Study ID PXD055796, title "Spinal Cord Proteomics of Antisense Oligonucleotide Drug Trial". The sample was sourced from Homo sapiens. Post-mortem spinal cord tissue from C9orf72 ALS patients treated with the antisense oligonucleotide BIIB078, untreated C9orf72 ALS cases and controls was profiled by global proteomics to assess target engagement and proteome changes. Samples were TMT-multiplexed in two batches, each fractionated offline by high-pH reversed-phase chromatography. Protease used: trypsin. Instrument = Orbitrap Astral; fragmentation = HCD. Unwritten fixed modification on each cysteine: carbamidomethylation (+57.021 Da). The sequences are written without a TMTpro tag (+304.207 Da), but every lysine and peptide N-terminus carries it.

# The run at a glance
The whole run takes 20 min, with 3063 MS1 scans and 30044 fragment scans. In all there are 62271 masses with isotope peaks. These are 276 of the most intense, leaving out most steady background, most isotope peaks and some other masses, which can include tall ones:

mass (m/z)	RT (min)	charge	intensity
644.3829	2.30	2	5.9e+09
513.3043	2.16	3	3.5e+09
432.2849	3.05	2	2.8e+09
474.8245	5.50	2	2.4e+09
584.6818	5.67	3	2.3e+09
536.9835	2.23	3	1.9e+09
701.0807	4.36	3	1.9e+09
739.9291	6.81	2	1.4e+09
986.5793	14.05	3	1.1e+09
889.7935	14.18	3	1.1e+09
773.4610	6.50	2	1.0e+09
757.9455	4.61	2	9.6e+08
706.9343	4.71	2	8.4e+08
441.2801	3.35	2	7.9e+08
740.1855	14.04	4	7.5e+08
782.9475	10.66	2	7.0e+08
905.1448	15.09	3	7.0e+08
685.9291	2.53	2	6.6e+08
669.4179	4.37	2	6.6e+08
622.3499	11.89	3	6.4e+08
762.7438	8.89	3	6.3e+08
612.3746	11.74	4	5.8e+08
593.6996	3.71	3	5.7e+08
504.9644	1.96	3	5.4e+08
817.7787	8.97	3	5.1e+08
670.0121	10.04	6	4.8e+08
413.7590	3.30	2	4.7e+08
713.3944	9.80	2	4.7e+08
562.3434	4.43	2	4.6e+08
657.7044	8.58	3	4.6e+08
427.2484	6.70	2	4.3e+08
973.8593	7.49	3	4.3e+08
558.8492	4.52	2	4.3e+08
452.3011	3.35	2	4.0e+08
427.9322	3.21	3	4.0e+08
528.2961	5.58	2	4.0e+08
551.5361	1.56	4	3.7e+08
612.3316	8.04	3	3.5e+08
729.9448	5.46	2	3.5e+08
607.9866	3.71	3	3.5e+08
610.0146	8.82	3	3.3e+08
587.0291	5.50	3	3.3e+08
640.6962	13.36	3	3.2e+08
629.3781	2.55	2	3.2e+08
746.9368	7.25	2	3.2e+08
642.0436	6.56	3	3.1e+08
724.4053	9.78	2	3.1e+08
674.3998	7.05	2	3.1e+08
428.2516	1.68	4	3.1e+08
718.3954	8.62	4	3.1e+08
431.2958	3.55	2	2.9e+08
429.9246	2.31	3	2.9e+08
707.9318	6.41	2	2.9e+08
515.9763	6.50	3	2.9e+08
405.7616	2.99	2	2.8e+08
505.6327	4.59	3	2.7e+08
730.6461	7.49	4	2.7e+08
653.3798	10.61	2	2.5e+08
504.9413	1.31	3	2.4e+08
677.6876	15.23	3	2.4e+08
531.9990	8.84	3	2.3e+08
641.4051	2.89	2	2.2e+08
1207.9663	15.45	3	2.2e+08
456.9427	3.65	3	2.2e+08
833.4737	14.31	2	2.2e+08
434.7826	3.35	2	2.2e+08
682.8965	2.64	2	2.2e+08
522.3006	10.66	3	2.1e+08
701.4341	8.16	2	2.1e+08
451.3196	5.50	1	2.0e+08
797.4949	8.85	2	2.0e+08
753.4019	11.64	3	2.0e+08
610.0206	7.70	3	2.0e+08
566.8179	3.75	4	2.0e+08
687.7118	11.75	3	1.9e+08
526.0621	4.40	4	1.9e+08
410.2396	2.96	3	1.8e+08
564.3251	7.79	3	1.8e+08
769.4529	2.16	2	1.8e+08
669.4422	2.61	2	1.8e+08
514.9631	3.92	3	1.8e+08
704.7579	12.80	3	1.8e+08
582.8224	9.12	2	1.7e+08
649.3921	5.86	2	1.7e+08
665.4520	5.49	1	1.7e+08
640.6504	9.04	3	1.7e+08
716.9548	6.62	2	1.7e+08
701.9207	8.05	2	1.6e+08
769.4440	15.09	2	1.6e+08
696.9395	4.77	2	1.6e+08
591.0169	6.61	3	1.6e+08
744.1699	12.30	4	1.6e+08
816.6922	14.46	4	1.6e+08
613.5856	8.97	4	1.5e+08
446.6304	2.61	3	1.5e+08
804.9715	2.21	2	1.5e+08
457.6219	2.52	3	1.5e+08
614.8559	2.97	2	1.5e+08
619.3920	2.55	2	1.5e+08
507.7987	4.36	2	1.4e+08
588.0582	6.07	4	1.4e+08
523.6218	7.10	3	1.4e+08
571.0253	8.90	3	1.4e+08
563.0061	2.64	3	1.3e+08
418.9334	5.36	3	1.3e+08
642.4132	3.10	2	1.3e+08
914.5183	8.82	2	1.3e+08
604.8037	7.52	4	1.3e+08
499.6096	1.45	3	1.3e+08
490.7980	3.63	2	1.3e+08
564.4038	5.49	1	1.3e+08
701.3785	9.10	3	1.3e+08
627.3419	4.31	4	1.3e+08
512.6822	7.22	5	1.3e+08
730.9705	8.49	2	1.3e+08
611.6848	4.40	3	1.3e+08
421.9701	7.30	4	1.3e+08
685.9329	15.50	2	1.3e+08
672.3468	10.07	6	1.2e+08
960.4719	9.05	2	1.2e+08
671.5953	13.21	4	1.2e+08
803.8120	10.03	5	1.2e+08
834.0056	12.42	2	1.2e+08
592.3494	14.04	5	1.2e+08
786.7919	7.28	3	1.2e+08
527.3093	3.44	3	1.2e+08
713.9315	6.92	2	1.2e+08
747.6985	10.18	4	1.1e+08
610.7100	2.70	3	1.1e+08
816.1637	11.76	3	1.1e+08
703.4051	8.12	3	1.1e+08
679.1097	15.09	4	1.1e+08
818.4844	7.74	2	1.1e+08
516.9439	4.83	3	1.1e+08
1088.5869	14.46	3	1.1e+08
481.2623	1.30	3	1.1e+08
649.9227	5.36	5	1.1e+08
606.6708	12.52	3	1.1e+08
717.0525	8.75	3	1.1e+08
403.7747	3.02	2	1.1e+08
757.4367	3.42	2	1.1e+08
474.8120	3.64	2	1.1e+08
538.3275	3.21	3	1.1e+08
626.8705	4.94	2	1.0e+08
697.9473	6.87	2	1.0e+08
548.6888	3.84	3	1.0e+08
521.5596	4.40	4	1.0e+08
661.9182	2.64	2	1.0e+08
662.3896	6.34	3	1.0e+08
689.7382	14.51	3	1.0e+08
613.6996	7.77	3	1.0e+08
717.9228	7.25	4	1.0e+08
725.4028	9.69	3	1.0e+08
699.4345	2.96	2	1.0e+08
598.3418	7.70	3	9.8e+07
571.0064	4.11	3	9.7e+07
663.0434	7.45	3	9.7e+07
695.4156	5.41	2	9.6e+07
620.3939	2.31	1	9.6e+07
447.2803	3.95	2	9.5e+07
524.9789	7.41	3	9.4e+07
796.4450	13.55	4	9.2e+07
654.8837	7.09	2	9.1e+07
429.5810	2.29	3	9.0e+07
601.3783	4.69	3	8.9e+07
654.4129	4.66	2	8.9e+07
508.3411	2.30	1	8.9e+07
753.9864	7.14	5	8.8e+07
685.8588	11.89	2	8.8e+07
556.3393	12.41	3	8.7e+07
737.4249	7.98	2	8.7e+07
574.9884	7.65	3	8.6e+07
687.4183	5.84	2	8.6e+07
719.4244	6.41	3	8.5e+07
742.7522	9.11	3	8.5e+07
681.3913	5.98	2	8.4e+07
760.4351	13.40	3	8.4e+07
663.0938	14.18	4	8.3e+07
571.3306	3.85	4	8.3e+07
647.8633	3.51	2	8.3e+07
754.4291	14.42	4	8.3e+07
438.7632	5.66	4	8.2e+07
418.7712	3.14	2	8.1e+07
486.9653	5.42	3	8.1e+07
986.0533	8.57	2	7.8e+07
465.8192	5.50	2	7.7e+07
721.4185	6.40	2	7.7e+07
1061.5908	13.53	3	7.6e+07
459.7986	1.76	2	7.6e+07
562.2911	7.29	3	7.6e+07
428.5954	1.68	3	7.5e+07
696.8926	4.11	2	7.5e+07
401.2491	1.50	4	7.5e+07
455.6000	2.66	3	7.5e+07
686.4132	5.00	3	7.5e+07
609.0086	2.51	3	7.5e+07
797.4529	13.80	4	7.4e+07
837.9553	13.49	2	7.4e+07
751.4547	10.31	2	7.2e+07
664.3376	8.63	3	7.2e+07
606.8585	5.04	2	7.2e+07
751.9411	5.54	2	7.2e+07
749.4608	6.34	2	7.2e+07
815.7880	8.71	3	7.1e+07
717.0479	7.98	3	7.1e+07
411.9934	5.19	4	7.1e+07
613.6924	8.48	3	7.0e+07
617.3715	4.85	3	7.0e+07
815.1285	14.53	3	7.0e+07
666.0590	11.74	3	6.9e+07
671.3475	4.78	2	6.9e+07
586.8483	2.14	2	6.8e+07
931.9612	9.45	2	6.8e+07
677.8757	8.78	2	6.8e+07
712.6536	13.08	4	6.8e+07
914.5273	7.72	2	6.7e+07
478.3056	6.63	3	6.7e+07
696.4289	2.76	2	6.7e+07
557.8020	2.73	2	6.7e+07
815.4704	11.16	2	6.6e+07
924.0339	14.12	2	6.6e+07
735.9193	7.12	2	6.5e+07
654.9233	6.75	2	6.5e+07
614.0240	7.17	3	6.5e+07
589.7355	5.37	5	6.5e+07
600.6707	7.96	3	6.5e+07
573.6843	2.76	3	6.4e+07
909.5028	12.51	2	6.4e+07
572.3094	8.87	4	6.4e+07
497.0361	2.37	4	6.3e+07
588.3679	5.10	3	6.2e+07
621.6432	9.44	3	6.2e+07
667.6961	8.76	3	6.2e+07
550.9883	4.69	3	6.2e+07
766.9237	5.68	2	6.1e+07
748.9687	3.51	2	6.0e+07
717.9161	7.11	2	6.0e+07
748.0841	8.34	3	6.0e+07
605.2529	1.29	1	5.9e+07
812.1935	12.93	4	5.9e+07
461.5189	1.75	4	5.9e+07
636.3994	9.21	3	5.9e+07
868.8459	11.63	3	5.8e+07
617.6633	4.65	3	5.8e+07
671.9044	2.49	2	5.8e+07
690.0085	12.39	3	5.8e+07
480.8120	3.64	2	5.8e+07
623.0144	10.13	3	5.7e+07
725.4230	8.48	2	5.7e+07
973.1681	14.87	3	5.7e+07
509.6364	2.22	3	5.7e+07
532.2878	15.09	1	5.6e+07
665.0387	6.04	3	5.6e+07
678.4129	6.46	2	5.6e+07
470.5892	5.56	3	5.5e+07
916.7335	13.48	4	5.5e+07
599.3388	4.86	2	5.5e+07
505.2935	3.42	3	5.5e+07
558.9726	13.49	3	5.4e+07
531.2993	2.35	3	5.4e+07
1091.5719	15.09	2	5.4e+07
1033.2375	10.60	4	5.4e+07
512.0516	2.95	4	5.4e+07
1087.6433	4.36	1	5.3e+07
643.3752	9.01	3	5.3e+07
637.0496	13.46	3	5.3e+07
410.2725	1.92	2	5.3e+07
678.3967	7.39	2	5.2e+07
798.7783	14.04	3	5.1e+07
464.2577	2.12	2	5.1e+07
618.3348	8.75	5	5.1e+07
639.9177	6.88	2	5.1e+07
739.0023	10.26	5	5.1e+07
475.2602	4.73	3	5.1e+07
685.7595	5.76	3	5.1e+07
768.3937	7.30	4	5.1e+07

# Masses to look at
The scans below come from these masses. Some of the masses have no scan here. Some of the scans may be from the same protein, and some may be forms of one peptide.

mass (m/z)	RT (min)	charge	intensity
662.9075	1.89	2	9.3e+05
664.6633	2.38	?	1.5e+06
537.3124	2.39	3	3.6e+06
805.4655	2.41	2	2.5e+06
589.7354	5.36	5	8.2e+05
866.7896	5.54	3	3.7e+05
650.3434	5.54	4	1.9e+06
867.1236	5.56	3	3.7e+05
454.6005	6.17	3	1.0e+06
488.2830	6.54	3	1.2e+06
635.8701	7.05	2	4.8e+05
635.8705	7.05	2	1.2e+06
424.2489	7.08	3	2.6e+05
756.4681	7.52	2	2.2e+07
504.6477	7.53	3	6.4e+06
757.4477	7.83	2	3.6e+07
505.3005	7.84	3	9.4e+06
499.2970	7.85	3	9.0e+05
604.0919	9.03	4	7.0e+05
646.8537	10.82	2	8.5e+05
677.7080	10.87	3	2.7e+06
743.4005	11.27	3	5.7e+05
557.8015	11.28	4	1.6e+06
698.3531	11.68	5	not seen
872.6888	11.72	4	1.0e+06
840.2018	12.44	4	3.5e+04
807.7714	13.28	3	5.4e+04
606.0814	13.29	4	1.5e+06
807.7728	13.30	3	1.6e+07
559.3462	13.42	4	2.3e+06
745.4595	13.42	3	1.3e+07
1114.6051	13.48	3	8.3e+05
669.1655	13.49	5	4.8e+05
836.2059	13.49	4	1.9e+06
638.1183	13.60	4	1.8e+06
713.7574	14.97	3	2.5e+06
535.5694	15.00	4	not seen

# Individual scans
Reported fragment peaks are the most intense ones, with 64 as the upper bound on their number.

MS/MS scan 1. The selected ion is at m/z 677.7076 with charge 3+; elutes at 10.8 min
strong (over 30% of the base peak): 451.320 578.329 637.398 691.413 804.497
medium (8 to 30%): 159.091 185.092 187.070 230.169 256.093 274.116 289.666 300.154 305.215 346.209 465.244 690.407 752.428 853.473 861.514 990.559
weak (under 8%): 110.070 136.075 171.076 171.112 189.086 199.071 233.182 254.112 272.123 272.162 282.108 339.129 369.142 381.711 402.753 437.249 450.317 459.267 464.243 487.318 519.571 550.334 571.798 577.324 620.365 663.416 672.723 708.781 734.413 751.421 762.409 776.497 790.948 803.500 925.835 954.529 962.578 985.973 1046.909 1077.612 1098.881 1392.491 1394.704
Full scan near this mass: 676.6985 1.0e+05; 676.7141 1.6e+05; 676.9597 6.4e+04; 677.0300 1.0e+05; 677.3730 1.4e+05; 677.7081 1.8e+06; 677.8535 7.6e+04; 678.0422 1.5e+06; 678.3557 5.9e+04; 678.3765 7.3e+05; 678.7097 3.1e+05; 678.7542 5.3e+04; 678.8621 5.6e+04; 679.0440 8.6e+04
Ion assignments: imm. W at 159.091, int ST-H2O at 171.076, int LG at 171.112, int GE at 187.070, int ST at 189.086, int LGE at 300.154, tag ion at 305.215, a1 at 437.249, y1 at 451.320, b1 at 465.244, a2 at 550.334, b2 at 578.329, y2-NH3 at 620.365, y2 at 637.398, a3 at 663.416, b3 at 691.413, y3-H2O at 734.413, y3 at 752.428, a4 at 776.497, b4 at 804.497, y4 at 853.473, b5 at 861.514, y5 at 954.529, b6 at 990.559, b10 at 1394.704
Leading candidate: CLLLGESTTDWK
Estimated confidence: 99%
Source protein: Cytoplasmic dynein 1 heavy chain 1 (DYNC1H1, Q14204)

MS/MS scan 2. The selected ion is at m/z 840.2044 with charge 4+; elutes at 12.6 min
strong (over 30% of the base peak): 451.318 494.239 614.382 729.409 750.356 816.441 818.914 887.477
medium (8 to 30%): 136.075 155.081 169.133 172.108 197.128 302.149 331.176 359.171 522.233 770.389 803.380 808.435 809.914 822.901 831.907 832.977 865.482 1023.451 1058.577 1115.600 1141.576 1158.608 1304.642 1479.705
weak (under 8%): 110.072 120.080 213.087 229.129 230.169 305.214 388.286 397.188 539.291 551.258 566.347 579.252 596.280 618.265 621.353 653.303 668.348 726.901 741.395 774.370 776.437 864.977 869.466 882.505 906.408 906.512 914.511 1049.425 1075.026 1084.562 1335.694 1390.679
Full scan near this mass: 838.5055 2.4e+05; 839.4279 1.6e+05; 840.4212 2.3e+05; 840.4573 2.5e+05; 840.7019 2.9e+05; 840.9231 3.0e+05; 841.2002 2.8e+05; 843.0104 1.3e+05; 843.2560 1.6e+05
Ion assignments: imm. Y at 136.075, tag ion at 305.214, y1 at 451.318, y2 at 566.347, b5++ at 621.353, b7++ at 726.901, y3 at 729.409, b8++ at 808.435, b9++ at 864.977, b9++ iso1 at 865.482, b10++ at 914.511
Leading candidate: M[Oxidation]DLEKPNYIVPDYMPVVYDK
Estimated confidence: 90%
Source protein: Cytoplasmic dynein 1 heavy chain 1 (DYNC1H1, Q14204)

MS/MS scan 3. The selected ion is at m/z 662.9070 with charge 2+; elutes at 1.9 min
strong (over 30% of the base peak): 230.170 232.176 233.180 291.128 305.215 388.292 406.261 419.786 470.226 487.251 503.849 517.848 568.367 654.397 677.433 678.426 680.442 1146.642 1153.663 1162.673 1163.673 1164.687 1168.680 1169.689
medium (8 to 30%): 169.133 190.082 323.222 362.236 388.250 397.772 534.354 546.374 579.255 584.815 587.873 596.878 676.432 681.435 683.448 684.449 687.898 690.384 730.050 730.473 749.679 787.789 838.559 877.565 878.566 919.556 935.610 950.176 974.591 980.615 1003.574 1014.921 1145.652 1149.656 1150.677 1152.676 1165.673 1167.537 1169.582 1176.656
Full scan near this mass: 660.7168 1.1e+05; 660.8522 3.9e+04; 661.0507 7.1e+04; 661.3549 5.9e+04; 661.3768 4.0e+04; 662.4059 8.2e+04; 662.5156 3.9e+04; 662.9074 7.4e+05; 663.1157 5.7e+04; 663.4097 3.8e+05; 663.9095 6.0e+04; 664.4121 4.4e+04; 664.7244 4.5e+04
Ion assignments: y2 at 190.082, y3 at 291.128, tag ion at 305.215, b1 at 406.261, y5-NH3 at 470.226, y5 at 487.251, b4++ at 517.848, b5++ at 568.367, b6-H2O++ at 587.873, b6++ at 596.878, precursor-NH3++ at 654.397, int KPVT at 730.473, b2 at 838.559, y6 at 919.556, b3 at 935.610
Leading candidate: TKPVTGN
Estimated confidence: 98%
Source protein: Cytoplasmic dynein 1 heavy chain 1 (DYNC1H1, Q14204)

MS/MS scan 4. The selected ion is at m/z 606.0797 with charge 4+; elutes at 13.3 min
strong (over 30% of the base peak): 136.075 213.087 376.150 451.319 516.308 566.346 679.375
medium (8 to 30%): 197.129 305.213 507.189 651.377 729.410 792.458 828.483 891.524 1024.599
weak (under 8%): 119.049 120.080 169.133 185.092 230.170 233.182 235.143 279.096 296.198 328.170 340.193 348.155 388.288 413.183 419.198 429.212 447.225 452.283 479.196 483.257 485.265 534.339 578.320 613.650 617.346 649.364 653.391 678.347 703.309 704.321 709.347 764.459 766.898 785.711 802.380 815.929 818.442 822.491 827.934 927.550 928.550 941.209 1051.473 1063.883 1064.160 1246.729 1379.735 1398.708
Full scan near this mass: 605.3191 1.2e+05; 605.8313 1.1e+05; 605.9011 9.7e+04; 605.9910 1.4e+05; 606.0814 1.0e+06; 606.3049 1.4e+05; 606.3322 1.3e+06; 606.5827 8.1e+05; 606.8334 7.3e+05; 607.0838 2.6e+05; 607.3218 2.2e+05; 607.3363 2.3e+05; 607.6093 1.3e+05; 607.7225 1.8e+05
Against scan 2, the neutral mass is about 936.50 Da lighter. Shared peaks include scan 2's y1, y2 and y3.
Ion assignments: imm. Y at 136.075, int VP-CO at 169.133, int PD-CO at 185.092, int VP at 197.129, int PD at 213.087, int DY at 279.096, int PVV at 296.198, tag ion at 305.213, int MPV at 328.170, int PDY at 376.150, y1 at 451.319, int PDYM at 507.189, b2 at 516.308, y2 at 566.346, y7++ at 578.320, a3 at 651.377, b3 at 679.375, int PDYMPV at 703.309, y3 at 729.410, a4 at 764.459, b4 at 792.458, y4 at 828.483, b5 at 891.524, y5 at 927.550, y6 at 1024.599
Leading candidate: PNYIVPDYMPVVYDK
Estimated confidence: 99%
Source protein: Cytoplasmic dynein 1 heavy chain 1 (DYNC1H1, Q14204)

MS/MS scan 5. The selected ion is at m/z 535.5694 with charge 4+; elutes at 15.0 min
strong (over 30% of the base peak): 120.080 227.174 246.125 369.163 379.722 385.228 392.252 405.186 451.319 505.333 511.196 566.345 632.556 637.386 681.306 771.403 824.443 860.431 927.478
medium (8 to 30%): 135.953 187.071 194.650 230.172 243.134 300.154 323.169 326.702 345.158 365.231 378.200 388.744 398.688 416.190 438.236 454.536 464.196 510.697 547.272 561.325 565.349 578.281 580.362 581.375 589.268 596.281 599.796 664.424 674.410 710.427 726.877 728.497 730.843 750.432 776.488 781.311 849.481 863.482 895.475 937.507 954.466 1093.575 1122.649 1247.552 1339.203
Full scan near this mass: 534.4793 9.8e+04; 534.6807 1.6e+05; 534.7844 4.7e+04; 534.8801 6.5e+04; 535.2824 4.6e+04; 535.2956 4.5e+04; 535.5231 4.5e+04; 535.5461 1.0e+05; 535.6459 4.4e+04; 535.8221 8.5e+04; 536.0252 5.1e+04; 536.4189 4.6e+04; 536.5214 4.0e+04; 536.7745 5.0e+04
Ion assignments: imm. F at 120.080, int DAL at 300.154, y4++ at 388.744, b1 at 392.252, y1 at 451.319, b2 at 505.333, y2 at 566.345, y4 at 776.488, b5 at 824.443, b6 at 895.475
Leading candidate: SIFGDALLIEPLDK
Estimated confidence: 99%
Source protein: 1-phosphatidylinositol 4,5-bisphosphate phosphodiesterase beta-3 (PLCB3, Q01970)

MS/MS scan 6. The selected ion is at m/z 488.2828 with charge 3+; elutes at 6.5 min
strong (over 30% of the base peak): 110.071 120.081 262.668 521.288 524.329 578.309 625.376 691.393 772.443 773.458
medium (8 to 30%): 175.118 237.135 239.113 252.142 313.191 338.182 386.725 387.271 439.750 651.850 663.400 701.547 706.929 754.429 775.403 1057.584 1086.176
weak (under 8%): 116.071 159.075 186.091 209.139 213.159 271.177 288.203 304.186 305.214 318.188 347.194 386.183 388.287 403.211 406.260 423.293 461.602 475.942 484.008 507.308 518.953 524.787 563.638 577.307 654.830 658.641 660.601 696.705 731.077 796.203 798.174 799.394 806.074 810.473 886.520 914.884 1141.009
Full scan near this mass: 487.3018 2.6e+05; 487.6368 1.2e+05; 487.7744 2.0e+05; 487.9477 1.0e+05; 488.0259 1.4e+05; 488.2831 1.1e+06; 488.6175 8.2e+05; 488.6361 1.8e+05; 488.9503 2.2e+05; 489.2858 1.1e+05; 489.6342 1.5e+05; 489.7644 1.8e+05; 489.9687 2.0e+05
Ion assignments: imm. H at 110.071, imm. F at 120.081, y1 at 175.118, int HV-CO at 209.139, int VL at 213.159, int HV at 237.135, int TH at 239.113, y4++ at 262.668, y2-NH3 at 271.177, y2 at 288.203, y5-H2O++ at 304.186, tag ion at 305.214, y5++ at 313.191, int THV at 338.182, int FTH at 386.183, y6++ at 386.725, y3 at 387.271, b1 at 406.260, y4-NH3 at 507.308, b2 at 521.288, y4 at 524.329, b3 at 578.309, y5 at 625.376, a4 at 663.400, b4 at 691.393, y6-H2O at 754.429, y6 at 772.443, y9 at 1057.584
Leading candidate: TDGLFTHVLR
Estimated confidence: 99%
Source protein: Cytoplasmic dynein 1 heavy chain 1 (DYNC1H1, Q14204)

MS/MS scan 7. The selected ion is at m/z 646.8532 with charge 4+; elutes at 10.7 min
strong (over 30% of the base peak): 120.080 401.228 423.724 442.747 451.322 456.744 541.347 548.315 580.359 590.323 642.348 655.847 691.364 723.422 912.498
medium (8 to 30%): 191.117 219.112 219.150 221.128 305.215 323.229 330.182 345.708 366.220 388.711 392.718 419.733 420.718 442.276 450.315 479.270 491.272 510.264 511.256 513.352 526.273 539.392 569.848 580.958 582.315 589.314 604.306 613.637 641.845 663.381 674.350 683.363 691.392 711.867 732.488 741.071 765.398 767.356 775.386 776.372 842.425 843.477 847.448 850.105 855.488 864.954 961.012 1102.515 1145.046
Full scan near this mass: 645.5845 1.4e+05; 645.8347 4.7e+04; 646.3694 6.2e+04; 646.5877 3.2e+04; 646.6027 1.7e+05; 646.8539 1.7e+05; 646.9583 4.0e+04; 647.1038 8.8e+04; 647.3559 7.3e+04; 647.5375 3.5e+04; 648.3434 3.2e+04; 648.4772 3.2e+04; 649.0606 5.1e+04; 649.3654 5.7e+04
Ion assignments: imm. F at 120.080, int AF-CO at 191.117, int AF at 219.112, tag ion at 305.215, y3-H2O++ at 345.708, b4++ at 392.718, y4-NH3++ at 419.733, b1 at 442.276, y1 at 451.322, b5++ at 456.744, a2 at 513.352, b2 at 541.347, y2 at 580.359, b8++ at 590.323, precursor-NH3++++ at 642.348, b9++ at 655.847, b10++ at 691.364, y3-NH3 at 691.392, y4 at 855.488, b13++ at 864.954, b5 at 912.498
Leading candidate: HVQDQPLGMAFVTFQEK via the M+1 peak
Estimated confidence: 99%
Source protein: Mechanosensitive cation channel TMEM63A (TMEM63A, O94886)

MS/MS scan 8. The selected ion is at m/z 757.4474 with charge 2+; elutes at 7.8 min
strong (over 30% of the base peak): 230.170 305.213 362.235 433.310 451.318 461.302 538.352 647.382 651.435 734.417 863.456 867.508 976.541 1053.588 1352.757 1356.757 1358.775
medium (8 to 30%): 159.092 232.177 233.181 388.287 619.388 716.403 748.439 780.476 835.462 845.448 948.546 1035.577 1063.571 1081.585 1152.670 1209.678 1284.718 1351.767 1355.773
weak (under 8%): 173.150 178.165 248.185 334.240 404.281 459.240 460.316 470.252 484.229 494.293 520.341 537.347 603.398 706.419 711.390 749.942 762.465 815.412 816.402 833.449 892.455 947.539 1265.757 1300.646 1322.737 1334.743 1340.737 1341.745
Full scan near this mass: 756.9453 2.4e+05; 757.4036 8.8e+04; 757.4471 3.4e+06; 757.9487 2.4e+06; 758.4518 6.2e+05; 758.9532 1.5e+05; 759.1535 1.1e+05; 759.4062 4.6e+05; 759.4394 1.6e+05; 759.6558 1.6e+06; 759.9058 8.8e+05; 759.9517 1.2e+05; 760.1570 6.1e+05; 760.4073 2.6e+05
Ion assignments: imm. W at 159.092, tag ion at 305.213, a1 at 334.240, b1 at 362.235, a2 at 433.310, y1 at 451.318, b2 at 461.302, y2-H2O at 520.341, y2 at 538.352, a3 at 619.388, b3 at 647.382, y3 at 651.435, a4 at 706.419, b4-H2O at 716.403, b4 at 734.417, precursor-H2O++ at 748.439, y4-H2O at 762.465, y4 at 780.476, a5 at 835.462, b5-H2O at 845.448, b5 at 863.456, y5 at 867.508, a6 at 948.546, b6 at 976.541, y6-H2O at 1035.577, y6 at 1053.588, b7 at 1063.571
Leading candidate: GVWSELSK
Estimated confidence: 99%
Source protein: Cytoplasmic dynein 1 heavy chain 1 (DYNC1H1, Q14204)

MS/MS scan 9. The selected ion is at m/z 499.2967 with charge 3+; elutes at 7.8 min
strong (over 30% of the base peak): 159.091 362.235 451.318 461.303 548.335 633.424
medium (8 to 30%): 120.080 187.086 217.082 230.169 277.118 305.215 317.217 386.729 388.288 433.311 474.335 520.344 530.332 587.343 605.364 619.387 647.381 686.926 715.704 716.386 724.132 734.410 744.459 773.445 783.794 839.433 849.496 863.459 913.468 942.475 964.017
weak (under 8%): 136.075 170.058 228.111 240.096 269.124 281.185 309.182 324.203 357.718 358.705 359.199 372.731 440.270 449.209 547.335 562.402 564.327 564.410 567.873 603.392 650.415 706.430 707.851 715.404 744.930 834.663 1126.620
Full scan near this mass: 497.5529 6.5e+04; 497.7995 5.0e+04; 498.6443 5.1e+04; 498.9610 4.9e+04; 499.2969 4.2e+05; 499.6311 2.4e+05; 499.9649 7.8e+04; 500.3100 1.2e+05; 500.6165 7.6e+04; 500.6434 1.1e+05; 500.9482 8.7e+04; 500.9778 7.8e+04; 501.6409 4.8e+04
Relative to scan 8, this peptide measures about 18.01 Da lighter. The peaks in common include scan 8's b1, b2, b3, b4, b5 and y1. Moved by the same mass: scan 8's y2 to 520.344, y3 to 633.424, y5 to 849.496.
Ion assignments: imm. W at 159.091, int SE at 217.082, tag ion at 305.215, y3++ at 317.217, b1 at 362.235, y4-H2O++ at 372.731, a2 at 433.311, y1 at 451.318, b2 at 461.303, y2 at 520.344, a3 at 619.387, y3 at 633.424, b3 at 647.381, b4 at 734.410, y4-H2O at 744.459, y5 at 849.496, b5 at 863.459
Leading candidate: GVWSELS[Dehydrated]K
Estimated confidence: 90%
Source protein: Cytoplasmic dynein 1 heavy chain 1 (DYNC1H1, Q14204)

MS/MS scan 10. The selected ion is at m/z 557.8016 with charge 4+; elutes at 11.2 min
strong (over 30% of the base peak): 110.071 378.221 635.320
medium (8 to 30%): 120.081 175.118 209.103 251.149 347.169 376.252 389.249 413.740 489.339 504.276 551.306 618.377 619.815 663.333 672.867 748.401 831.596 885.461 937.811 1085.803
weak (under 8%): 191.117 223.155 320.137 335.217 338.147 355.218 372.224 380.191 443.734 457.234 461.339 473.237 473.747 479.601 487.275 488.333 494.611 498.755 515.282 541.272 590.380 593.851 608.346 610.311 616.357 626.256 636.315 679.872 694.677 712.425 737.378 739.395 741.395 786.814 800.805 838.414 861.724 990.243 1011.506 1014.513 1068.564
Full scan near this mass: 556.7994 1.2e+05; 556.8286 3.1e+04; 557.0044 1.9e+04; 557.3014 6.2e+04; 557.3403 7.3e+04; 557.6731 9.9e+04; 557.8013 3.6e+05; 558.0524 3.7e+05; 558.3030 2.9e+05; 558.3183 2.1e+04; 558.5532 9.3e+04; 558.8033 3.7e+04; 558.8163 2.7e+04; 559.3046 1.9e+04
Ion assignments: imm. H at 110.071, imm. F at 120.081, y1 at 175.118, int HA at 209.103, int HI-CO at 223.155, int HI at 251.149, int EHA-H2O at 320.137, int EHA at 338.147, int AFQ at 347.169, y3-NH3 at 372.224, b1 at 376.252, b4++ at 378.221, int LEH at 380.191, y3 at 389.249, b5++ at 413.740, a2 at 461.339, b6++ at 487.275, b2 at 489.339, y8-H2O++ at 498.755, y4 at 504.276, b7++ at 551.306, a3 at 590.380, b3 at 618.377, y10-NH3++ at 619.815, y5 at 635.320, y12++ at 737.378, y6 at 748.401, y7 at 885.461, y8 at 1014.513
Leading candidate: ALEHAFQLEHIMDLTR
Estimated confidence: 99%
Source protein: Cytoplasmic dynein 1 heavy chain 1 (DYNC1H1, Q14204)

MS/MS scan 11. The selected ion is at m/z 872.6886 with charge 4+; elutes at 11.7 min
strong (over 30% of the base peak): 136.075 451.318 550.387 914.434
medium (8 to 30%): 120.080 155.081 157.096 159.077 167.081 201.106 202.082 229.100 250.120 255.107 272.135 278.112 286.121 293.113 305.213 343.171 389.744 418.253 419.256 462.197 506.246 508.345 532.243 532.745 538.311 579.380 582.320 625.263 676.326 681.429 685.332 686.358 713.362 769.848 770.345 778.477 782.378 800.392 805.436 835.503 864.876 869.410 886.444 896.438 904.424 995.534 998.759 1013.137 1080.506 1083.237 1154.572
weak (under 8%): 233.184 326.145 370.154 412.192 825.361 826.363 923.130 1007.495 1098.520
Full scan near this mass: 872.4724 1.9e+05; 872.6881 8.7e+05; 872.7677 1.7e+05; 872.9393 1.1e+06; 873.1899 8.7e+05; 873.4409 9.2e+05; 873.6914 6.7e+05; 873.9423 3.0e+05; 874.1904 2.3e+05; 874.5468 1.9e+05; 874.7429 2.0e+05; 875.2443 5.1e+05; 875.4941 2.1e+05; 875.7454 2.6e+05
Ion assignments: imm. Y at 136.075, int GP at 155.081, int AS at 159.077, int PM-CO at 201.106, int SN at 202.082, int PM at 229.100, int YN-CO at 250.120, int N[Deamidated]R at 272.135, int YN at 278.112, int GPM at 286.121, int YE at 293.113, tag ion at 305.213, int N[Deamidated]RA at 343.171, y4++ at 389.744, y5++ at 418.253, b1 at 419.256, y1 at 451.318, int NPSY at 462.197, y2 at 550.387, b2 at 582.320, int PSYNY at 625.263, y3 at 681.429, b3 at 713.362, y4 at 778.477, b4-H2O at 782.378, b4 at 800.392, y5 at 835.503, a5 at 886.444, b5 at 914.434, y6 at 995.534, b7-H2O at 1080.506, b7 at 1098.520
Leading candidate: NYMSNPSYNYEIVN[Deamidated]RASLACGPMVK
Estimated confidence: 65%
Other possibilities: NYMSNPSYN[Deamidated]YEIVNRASLACGPMVK (prob. 20%)
Source protein: Cytoplasmic dynein 1 heavy chain 1 (DYNC1H1, Q14204)

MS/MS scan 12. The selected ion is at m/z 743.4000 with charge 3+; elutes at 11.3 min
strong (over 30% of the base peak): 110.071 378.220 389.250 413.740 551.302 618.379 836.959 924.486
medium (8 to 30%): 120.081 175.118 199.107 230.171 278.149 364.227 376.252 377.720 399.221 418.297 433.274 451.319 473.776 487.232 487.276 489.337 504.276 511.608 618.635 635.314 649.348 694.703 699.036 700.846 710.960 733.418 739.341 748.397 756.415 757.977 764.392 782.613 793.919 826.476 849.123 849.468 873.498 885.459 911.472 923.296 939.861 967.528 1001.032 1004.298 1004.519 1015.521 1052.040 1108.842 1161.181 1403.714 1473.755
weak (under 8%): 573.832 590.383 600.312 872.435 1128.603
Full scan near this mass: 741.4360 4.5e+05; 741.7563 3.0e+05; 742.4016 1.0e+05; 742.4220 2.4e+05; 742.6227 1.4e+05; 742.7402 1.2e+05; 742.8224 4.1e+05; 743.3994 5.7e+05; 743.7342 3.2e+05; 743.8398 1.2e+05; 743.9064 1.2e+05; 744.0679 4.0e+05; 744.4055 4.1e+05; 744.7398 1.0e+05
Same neutral mass as scan 10, at another charge and at about the same time. Recurring here: that scan's b6++, b7++, y1, y3, y4, y5, y6 and y7.
Ion assignments: imm. H at 110.071, imm. F at 120.081, y1 at 175.118, b1 at 376.252, b4++ at 378.220, y3 at 389.250, b5++ at 413.740, b6++ at 487.276, b2 at 489.337, y4 at 504.276, b7++ at 551.302, a3 at 590.383, b3 at 618.379, y5 at 635.314, y6 at 748.397, b5 at 826.476, y7 at 885.459, b13-H2O++ at 911.472, y12 at 1473.755
Leading candidate: ALEHAFQLEHIMDLTR
Estimated confidence: 99%
Source protein: Cytoplasmic dynein 1 heavy chain 1 (DYNC1H1, Q14204)

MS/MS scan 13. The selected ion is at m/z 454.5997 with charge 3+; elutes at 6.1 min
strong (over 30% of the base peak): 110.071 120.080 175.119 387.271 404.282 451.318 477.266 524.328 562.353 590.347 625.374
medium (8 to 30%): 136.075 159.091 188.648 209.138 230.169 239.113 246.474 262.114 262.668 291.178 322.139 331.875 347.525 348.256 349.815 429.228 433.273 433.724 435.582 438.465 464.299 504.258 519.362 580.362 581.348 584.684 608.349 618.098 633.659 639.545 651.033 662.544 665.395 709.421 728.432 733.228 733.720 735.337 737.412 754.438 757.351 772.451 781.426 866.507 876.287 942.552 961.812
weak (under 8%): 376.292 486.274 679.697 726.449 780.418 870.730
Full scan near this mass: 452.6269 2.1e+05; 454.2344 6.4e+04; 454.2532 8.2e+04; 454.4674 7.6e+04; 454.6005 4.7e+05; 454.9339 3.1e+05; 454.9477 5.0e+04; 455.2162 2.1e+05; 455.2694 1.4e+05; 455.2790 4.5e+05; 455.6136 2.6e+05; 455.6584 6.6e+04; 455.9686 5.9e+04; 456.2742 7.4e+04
Relative to scan 6, this peptide measures about 101.05 Da lighter. Shared peaks include scan 6's y1, y3, y4, y4++, y5 and y6. Moved by the same mass: scan 6's b3 to 477.266 (b2 here), b4 to 590.347 (b3 here).
Ion assignments: imm. H at 110.071, imm. F at 120.080, y1 at 175.119, int TH at 239.113, y4++ at 262.668, y3 at 387.271, b2 at 477.266, y4 at 524.328, a3 at 562.353, b3 at 590.347, y5-NH3 at 608.349, y5 at 625.374, a4 at 709.421, b4 at 737.412, y6-H2O at 754.438, y6 at 772.451, y8 at 942.552
Leading candidate: DGLFTHVLR
Estimated confidence: 99%
Source protein: Cytoplasmic dynein 1 heavy chain 1 (DYNC1H1, Q14204)

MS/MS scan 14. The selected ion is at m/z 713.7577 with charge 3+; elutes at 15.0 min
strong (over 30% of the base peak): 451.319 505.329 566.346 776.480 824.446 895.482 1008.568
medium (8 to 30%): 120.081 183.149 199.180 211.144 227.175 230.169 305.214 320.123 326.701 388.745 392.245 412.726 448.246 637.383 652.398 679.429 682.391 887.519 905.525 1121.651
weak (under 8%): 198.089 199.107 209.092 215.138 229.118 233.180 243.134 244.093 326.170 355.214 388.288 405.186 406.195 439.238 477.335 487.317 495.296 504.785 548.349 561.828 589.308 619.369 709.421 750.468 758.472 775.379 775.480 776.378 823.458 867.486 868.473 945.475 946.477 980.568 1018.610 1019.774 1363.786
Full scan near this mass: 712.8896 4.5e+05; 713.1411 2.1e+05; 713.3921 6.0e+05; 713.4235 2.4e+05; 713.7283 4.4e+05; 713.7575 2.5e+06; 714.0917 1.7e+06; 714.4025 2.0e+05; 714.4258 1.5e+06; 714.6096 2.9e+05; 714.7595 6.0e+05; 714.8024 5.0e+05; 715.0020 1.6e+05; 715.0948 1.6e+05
The same neutral mass as scan 5, at another charge and at about the same time. Shared peaks include that scan's b1, b2, b5, b6, y1, y2, y4 and y4++.
Ion assignments: imm. F at 120.081, int PL-CO at 183.149, int LL-CO at 199.180, int PL at 211.144, int IE-CO at 215.138, int LL at 227.175, int LD at 229.118, int IE at 243.134, int GDA at 244.093, tag ion at 305.214, int FGD at 320.123, int PLD at 326.170, y4++ at 388.745, b1 at 392.245, y1 at 451.319, a2 at 477.335, b2-H2O at 487.317, b2 at 505.329, y2 at 566.346, b3 at 652.398, y3 at 679.429, b4 at 709.421, y4-H2O at 758.472, y4 at 776.480, b5 at 824.446, a6 at 867.486, y5-H2O at 887.519, b6 at 895.482, y5 at 905.525, a7 at 980.568, b7 at 1008.568, y6 at 1018.610, b8 at 1121.651, b10 at 1363.786
Leading candidate: SIFGDALLIEPLDK
Estimated confidence: 99%
Source protein: 1-phosphatidylinositol 4,5-bisphosphate phosphodiesterase beta-3 (PLCB3, Q01970)

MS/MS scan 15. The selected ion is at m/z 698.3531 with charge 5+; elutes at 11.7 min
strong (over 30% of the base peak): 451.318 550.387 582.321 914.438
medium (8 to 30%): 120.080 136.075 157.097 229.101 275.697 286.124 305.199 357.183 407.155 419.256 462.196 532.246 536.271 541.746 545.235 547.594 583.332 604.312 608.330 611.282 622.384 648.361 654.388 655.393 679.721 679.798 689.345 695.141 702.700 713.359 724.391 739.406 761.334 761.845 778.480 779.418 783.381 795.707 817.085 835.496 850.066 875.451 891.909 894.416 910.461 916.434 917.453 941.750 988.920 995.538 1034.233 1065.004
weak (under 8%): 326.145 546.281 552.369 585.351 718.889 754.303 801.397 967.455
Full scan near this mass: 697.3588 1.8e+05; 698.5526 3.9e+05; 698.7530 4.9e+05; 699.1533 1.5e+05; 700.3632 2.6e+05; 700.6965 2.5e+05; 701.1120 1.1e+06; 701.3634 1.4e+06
Ion assignments: imm. Y at 136.075, y2++ at 275.697, int GPM at 286.124, b1 at 419.256, y1 at 451.318, int NPSY at 462.196, y2 at 550.387, b2 at 582.321, b3 at 713.359, y4 at 778.480, y5 at 835.496, b5 at 914.438, y6 at 995.538
Leading candidate: NYMSNPSYN[Deamidated]YEIVNRASLACGPMVK
Estimated confidence: 40%
Other possibilities: NYMSNPSYNYEIVN[Deamidated]RASLACGPMVK (prob. 40%); NYMSNPSYNYEIVNRASLACGPMVK via the M+1 peak (prob. 5%)
Source protein: Cytoplasmic dynein 1 heavy chain 1 (DYNC1H1, Q14204)

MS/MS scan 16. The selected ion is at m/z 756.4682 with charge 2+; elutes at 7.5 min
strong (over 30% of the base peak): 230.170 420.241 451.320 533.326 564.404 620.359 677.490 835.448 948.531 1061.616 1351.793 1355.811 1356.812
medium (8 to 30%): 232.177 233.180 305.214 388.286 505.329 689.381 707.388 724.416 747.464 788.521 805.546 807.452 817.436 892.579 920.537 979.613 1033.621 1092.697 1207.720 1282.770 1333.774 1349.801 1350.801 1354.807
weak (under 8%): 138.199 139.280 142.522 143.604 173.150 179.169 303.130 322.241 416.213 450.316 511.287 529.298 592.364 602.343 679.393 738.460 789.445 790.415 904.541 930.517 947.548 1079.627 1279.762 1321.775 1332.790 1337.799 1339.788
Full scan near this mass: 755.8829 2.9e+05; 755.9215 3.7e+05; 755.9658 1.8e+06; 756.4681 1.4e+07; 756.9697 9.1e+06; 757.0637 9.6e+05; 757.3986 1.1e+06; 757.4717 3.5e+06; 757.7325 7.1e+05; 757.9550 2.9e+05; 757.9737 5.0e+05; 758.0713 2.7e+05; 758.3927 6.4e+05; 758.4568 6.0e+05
Ion assignments: int SSQ at 303.130, tag ion at 305.214, int LSSQ at 416.213, b1 at 420.241, y1 at 451.320, a2 at 505.329, b2 at 533.326, y2 at 564.404, a3 at 592.364, b3-H2O at 602.343, b3 at 620.359, y3 at 677.490, a4 at 679.393, b4-H2O at 689.381, b4 at 707.388, precursor-H2O++ at 747.464, y4-NH3 at 788.521, y4 at 805.546, a5 at 807.452, b5-H2O at 817.436, b5 at 835.448, y5 at 892.579, a6 at 920.537, b6-H2O at 930.517, b6 at 948.531, y6 at 979.613, a7 at 1033.621, b7 at 1061.616, y7 at 1092.697
Leading candidate: DLSSQLLK
Estimated confidence: 99%
Source protein: Cytoplasmic dynein 1 heavy chain 1 (DYNC1H1, Q14204)

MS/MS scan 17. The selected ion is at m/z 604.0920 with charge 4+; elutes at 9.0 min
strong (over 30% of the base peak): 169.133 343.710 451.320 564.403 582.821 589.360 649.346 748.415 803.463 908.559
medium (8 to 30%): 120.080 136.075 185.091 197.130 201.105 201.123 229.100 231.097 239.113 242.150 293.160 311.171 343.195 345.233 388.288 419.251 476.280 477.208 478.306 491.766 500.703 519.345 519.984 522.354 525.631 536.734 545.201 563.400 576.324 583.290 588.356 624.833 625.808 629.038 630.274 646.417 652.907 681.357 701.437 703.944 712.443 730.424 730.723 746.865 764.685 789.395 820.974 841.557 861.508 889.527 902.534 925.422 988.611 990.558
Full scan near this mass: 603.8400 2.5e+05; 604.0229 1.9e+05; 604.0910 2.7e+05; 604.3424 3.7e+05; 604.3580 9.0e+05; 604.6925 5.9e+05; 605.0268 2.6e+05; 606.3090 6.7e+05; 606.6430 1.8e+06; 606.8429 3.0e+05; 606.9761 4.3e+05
Ion assignments: y1 at 451.320, y6++ at 491.766, y2 at 522.354, y8-H2O++ at 582.821, b3 at 649.346, b4 at 748.415, b5 at 861.508, y15++ at 990.558
Leading candidate: QTDVLQQLSIQM[Oxidation]ANAK via the M+1 peak
Estimated confidence: 75%
Source protein: Cytoplasmic dynein 1 heavy chain 1 (DYNC1H1, Q14204), if the peptide is right

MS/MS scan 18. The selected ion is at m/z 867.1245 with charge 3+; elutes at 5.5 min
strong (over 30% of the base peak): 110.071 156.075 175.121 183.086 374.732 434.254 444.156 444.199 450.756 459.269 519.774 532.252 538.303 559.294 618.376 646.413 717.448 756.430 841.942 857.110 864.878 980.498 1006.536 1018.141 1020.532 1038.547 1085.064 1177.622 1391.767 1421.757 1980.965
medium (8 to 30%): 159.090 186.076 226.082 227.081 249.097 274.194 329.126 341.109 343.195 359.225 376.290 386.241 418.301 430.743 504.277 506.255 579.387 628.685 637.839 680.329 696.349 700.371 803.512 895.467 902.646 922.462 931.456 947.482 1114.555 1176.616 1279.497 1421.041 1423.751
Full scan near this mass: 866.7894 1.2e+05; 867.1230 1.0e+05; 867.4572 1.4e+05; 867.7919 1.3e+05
Ion assignments: imm. H at 110.071, y1 at 175.121, int QTL at 343.195, b1 at 434.254, y9++ at 519.774, y5 at 559.294, b3 at 618.376, y11++ at 637.839, y6 at 696.349, b4 at 717.448, b13++ at 895.467, b15++ at 1020.532, y9 at 1038.547, b8 at 1177.622, y12 at 1421.757, b10 at 1423.751, y17 at 1980.965
Leading candidate: EAIVNSCVFVHQTLHQANAR via the M+1 peak
Estimated confidence: 99%
Source protein: Cytoplasmic dynein 1 heavy chain 1 (DYNC1H1, Q14204)

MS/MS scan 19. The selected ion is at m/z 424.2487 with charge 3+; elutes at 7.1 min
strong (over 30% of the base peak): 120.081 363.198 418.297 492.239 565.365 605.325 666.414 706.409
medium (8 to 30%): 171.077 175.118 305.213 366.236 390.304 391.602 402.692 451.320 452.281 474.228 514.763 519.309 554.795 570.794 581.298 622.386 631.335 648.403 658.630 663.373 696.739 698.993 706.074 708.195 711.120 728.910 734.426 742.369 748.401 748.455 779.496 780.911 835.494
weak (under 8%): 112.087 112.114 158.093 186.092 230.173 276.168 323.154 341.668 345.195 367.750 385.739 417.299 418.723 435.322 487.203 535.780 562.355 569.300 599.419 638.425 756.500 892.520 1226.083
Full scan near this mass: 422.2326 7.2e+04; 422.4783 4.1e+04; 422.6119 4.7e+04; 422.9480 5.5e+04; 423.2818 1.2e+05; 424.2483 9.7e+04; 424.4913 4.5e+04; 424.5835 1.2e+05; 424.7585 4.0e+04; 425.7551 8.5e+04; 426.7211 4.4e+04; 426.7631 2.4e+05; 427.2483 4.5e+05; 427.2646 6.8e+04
Ion assignments: imm. R-NH3 at 112.087, imm. F at 120.081, y1-NH3 at 158.093, y1 at 175.118, y2 at 276.168, tag ion at 305.213, y3 at 363.198, a1 at 390.304, b1 at 418.297, y4-H2O at 474.228, y4 at 492.239, b2 at 565.365, y5 at 605.325, b3-H2O at 648.403, b3 at 666.414, b4 at 779.496
Leading candidate: IFTIESTR
Estimated confidence: 99%
Source protein: Cytoplasmic dynein 1 heavy chain 1 (DYNC1H1, Q14204)

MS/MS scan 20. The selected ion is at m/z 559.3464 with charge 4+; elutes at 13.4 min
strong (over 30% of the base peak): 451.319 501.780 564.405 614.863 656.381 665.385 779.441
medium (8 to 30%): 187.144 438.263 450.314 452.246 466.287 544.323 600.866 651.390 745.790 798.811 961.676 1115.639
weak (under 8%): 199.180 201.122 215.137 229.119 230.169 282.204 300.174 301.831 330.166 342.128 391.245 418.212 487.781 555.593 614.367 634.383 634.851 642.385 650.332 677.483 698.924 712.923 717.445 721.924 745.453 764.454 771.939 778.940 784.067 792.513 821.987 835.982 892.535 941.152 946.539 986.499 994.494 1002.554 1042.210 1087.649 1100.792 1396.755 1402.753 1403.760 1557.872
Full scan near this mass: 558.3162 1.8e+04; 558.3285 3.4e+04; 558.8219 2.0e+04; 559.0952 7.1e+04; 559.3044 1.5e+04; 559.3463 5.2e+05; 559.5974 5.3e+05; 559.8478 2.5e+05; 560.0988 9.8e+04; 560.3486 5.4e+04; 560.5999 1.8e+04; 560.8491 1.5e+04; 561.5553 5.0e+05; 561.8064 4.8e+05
Ion assignments: int LT-CO at 187.144, int EV-CO at 201.122, int LT at 215.137, int EV at 229.119, int TLD at 330.166, y1 at 451.319, b5++ at 452.246, b6++ at 501.780, y2 at 564.405, b8++ at 614.863, b9-H2O++ at 656.381, b9++ at 665.385, y3 at 677.483, b10-H2O++ at 712.923, b10++ at 721.924, precursor+++ at 745.453, b11++ at 779.441, y4 at 792.513, b12++ at 835.982, b13++ at 892.535, b6 at 1002.554, b7 at 1115.639, b11 at 1557.872
Leading candidate: RESPEVLLTLDILK
Estimated confidence: 99%
Source protein: Cytoplasmic dynein 1 heavy chain 1 (DYNC1H1, Q14204)

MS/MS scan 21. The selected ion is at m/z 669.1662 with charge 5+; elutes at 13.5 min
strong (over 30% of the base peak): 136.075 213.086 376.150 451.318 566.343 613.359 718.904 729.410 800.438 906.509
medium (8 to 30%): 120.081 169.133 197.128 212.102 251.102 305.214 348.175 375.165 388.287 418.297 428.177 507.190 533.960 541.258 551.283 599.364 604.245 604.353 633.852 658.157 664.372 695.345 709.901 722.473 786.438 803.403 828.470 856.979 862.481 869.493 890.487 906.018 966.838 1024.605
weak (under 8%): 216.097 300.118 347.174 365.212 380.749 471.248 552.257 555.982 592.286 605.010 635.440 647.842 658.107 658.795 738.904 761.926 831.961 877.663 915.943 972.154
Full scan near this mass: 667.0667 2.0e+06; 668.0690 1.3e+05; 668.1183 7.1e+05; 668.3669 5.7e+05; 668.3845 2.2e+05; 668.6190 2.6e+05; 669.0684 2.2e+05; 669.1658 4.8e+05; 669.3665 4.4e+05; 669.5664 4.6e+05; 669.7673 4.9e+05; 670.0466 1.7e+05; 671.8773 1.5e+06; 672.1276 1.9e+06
Relative to scan 2, the neutral mass is about 15.99 Da lighter. Recurring here: that scan's y1, y2 and y3. Moved by the same mass, divided by the ion's charge: that scan's b5++ to 613.359, b7++ to 718.904, b8++ to 800.438, b9++ to 856.979, b10++ to 906.509.
Ion assignments: imm. Y at 136.075, int VP-CO at 169.133, int VP at 197.128, int PN at 212.102, int PD at 213.086, tag ion at 305.214, y3++ at 365.212, int PNY at 375.165, int PDY at 376.150, y1 at 451.318, int PDYM at 507.190, b2 at 551.283, y2 at 566.343, int PDYMP at 604.245, b5-H2O++ at 604.353, b5++ at 613.359, b3 at 664.372, b7-H2O++ at 709.901, b7++ at 718.904, y3 at 729.410, b8++ at 800.438, y4 at 828.470, b9++ at 856.979, b10++ at 906.509, y6 at 1024.605
Leading candidate: MDLEKPNYIVPDYMPVVYDK
Estimated confidence: 99%
Source protein: Cytoplasmic dynein 1 heavy chain 1 (DYNC1H1, Q14204)

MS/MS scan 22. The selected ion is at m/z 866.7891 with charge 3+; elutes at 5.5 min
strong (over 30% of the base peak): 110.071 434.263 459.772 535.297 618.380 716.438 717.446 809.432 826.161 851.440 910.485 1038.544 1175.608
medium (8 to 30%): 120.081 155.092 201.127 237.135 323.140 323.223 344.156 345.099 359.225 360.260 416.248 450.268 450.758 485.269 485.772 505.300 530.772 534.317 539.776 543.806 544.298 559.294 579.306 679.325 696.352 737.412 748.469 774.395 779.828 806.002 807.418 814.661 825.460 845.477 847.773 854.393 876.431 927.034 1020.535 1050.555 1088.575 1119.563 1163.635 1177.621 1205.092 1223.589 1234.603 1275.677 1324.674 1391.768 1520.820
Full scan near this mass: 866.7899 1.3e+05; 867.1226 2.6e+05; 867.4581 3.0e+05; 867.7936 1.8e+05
Ion assignments: imm. H at 110.071, imm. F at 120.081, int VH at 237.135, b1 at 434.263, b2 at 505.300, y5 at 559.294, y10-H2O++ at 579.306, b3 at 618.380, y6-NH3 at 679.325, y6 at 696.352, b4 at 717.446, y7 at 809.432, y8 at 910.485, b15++ at 1020.535, y9 at 1038.544, y10 at 1175.608, b8 at 1177.621, b9 at 1324.674, y13 at 1520.820
Leading candidate: EAIVNSCVFVHQTLHQANAR
Estimated confidence: 99%
Source protein: Cytoplasmic dynein 1 heavy chain 1 (DYNC1H1, Q14204)

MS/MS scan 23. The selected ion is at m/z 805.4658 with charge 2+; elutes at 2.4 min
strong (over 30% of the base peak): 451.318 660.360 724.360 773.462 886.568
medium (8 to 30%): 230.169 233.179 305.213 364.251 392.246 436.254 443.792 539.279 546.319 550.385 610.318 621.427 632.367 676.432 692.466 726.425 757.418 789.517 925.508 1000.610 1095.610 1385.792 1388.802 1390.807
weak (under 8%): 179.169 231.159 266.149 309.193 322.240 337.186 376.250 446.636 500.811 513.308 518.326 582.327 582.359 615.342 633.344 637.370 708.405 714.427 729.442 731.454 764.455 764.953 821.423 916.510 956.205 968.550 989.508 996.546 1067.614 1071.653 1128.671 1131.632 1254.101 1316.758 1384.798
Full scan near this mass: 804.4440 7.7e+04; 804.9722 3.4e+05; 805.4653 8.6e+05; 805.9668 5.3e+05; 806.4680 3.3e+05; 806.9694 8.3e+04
Ion assignments: int PPA at 266.149, tag ion at 305.213, int PPAA at 337.186, a1 at 364.251, b1 at 392.246, int PPAAV at 436.254, y6++ at 443.792, y1 at 451.318, y7++ at 500.811, b2 at 539.279, b3-CH4SO at 546.319, y2 at 550.385, a3 at 582.327, b3 at 610.318, y3 at 621.427, b4-CH4SO at 660.360, y4 at 692.466, b4 at 724.360, b5-CH4SO at 757.418, precursor-CH4SO++ at 773.462, y5 at 789.517, b5 at 821.423, y6 at 886.568, b7-CH4SO at 925.508, b7 at 989.508, b8-CH4SO at 996.546, y7 at 1000.610, y8 at 1071.653, b9-CH4SO at 1095.610
Leading candidate: SM[Oxidation]ANPPAAVK
Estimated confidence: 99%
Source protein: Cytoplasmic dynein 1 heavy chain 1 (DYNC1H1, Q14204)

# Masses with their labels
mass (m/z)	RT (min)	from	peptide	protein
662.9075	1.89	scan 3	TKPVTGN	DYNC1H1
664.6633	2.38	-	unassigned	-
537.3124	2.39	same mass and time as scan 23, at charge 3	SM[Oxidation]ANPPAAVK	DYNC1H1
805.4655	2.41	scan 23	SM[Oxidation]ANPPAAVK	DYNC1H1
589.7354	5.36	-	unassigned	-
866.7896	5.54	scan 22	EAIVNSCVFVHQTLHQANAR	DYNC1H1
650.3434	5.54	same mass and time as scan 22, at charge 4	EAIVNSCVFVHQTLHQANAR	DYNC1H1
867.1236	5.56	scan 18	EAIVNSCVFVHQTLHQANAR via the M+1 peak	DYNC1H1
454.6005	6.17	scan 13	DGLFTHVLR	DYNC1H1
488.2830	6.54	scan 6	TDGLFTHVLR	DYNC1H1
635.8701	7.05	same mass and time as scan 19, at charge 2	IFTIESTR	DYNC1H1
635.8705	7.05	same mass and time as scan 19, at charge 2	IFTIESTR	DYNC1H1
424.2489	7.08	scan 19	IFTIESTR	DYNC1H1
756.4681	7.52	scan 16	DLSSQLLK	DYNC1H1
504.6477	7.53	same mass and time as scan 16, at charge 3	DLSSQLLK	DYNC1H1
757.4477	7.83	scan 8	GVWSELSK	DYNC1H1
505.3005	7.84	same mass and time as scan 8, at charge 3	GVWSELSK	DYNC1H1
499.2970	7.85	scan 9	GVWSELS[Dehydrated]K	DYNC1H1
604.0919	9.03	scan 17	QTDVLQQLSIQM[Oxidation]ANAK via the M+1 peak (uncertain)	DYNC1H1, if the peptide is right
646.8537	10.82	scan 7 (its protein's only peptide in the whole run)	HVQDQPLGMAFVTFQEK via the M+1 peak	TMEM63A (rests on one peptide)
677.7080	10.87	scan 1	CLLLGESTTDWK	DYNC1H1
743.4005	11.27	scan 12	ALEHAFQLEHIMDLTR	DYNC1H1
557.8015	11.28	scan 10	ALEHAFQLEHIMDLTR	DYNC1H1
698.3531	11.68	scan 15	NYMSNPSYN[Deamidated]YEIVNRASLACGPMVK (uncertain)	DYNC1H1
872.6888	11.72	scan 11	NYMSNPSYNYEIVN[Deamidated]RASLACGPMVK (uncertain)	DYNC1H1
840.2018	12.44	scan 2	M[Oxidation]DLEKPNYIVPDYMPVVYDK	DYNC1H1
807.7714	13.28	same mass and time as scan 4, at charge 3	PNYIVPDYMPVVYDK	DYNC1H1
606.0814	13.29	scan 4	PNYIVPDYMPVVYDK	DYNC1H1
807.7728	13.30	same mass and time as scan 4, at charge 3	PNYIVPDYMPVVYDK	DYNC1H1
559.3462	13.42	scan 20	RESPEVLLTLDILK	DYNC1H1
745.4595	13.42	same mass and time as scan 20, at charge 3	RESPEVLLTLDILK	DYNC1H1
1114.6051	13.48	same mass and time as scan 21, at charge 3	MDLEKPNYIVPDYMPVVYDK	DYNC1H1
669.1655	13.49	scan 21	MDLEKPNYIVPDYMPVVYDK	DYNC1H1
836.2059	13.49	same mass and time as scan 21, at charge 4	MDLEKPNYIVPDYMPVVYDK	DYNC1H1
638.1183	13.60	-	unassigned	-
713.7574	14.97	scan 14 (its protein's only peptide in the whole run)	SIFGDALLIEPLDK	PLCB3 (rests on one peptide)
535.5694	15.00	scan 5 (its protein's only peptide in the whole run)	SIFGDALLIEPLDK	PLCB3 (rests on one peptide)

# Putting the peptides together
- Scans 1, 2, 3, 4, 6, 8, 9, 10, 11, 12, 13, 15, 16, 18, 19, 20, 21, 22 and 23: 14 peptides of Cytoplasmic dynein 1 heavy chain 1 (DYNC1H1, Q14204). These scans cover residues 292-305, 387-394, 717-724, 1264-1270, 1331-1338, 2276-2285, 2436-2451, 3113-3132, 3141-3160, 3309-3318, 3325-3336 and 3370-3394 of its 4646 residues. Scan 17 may belong here too.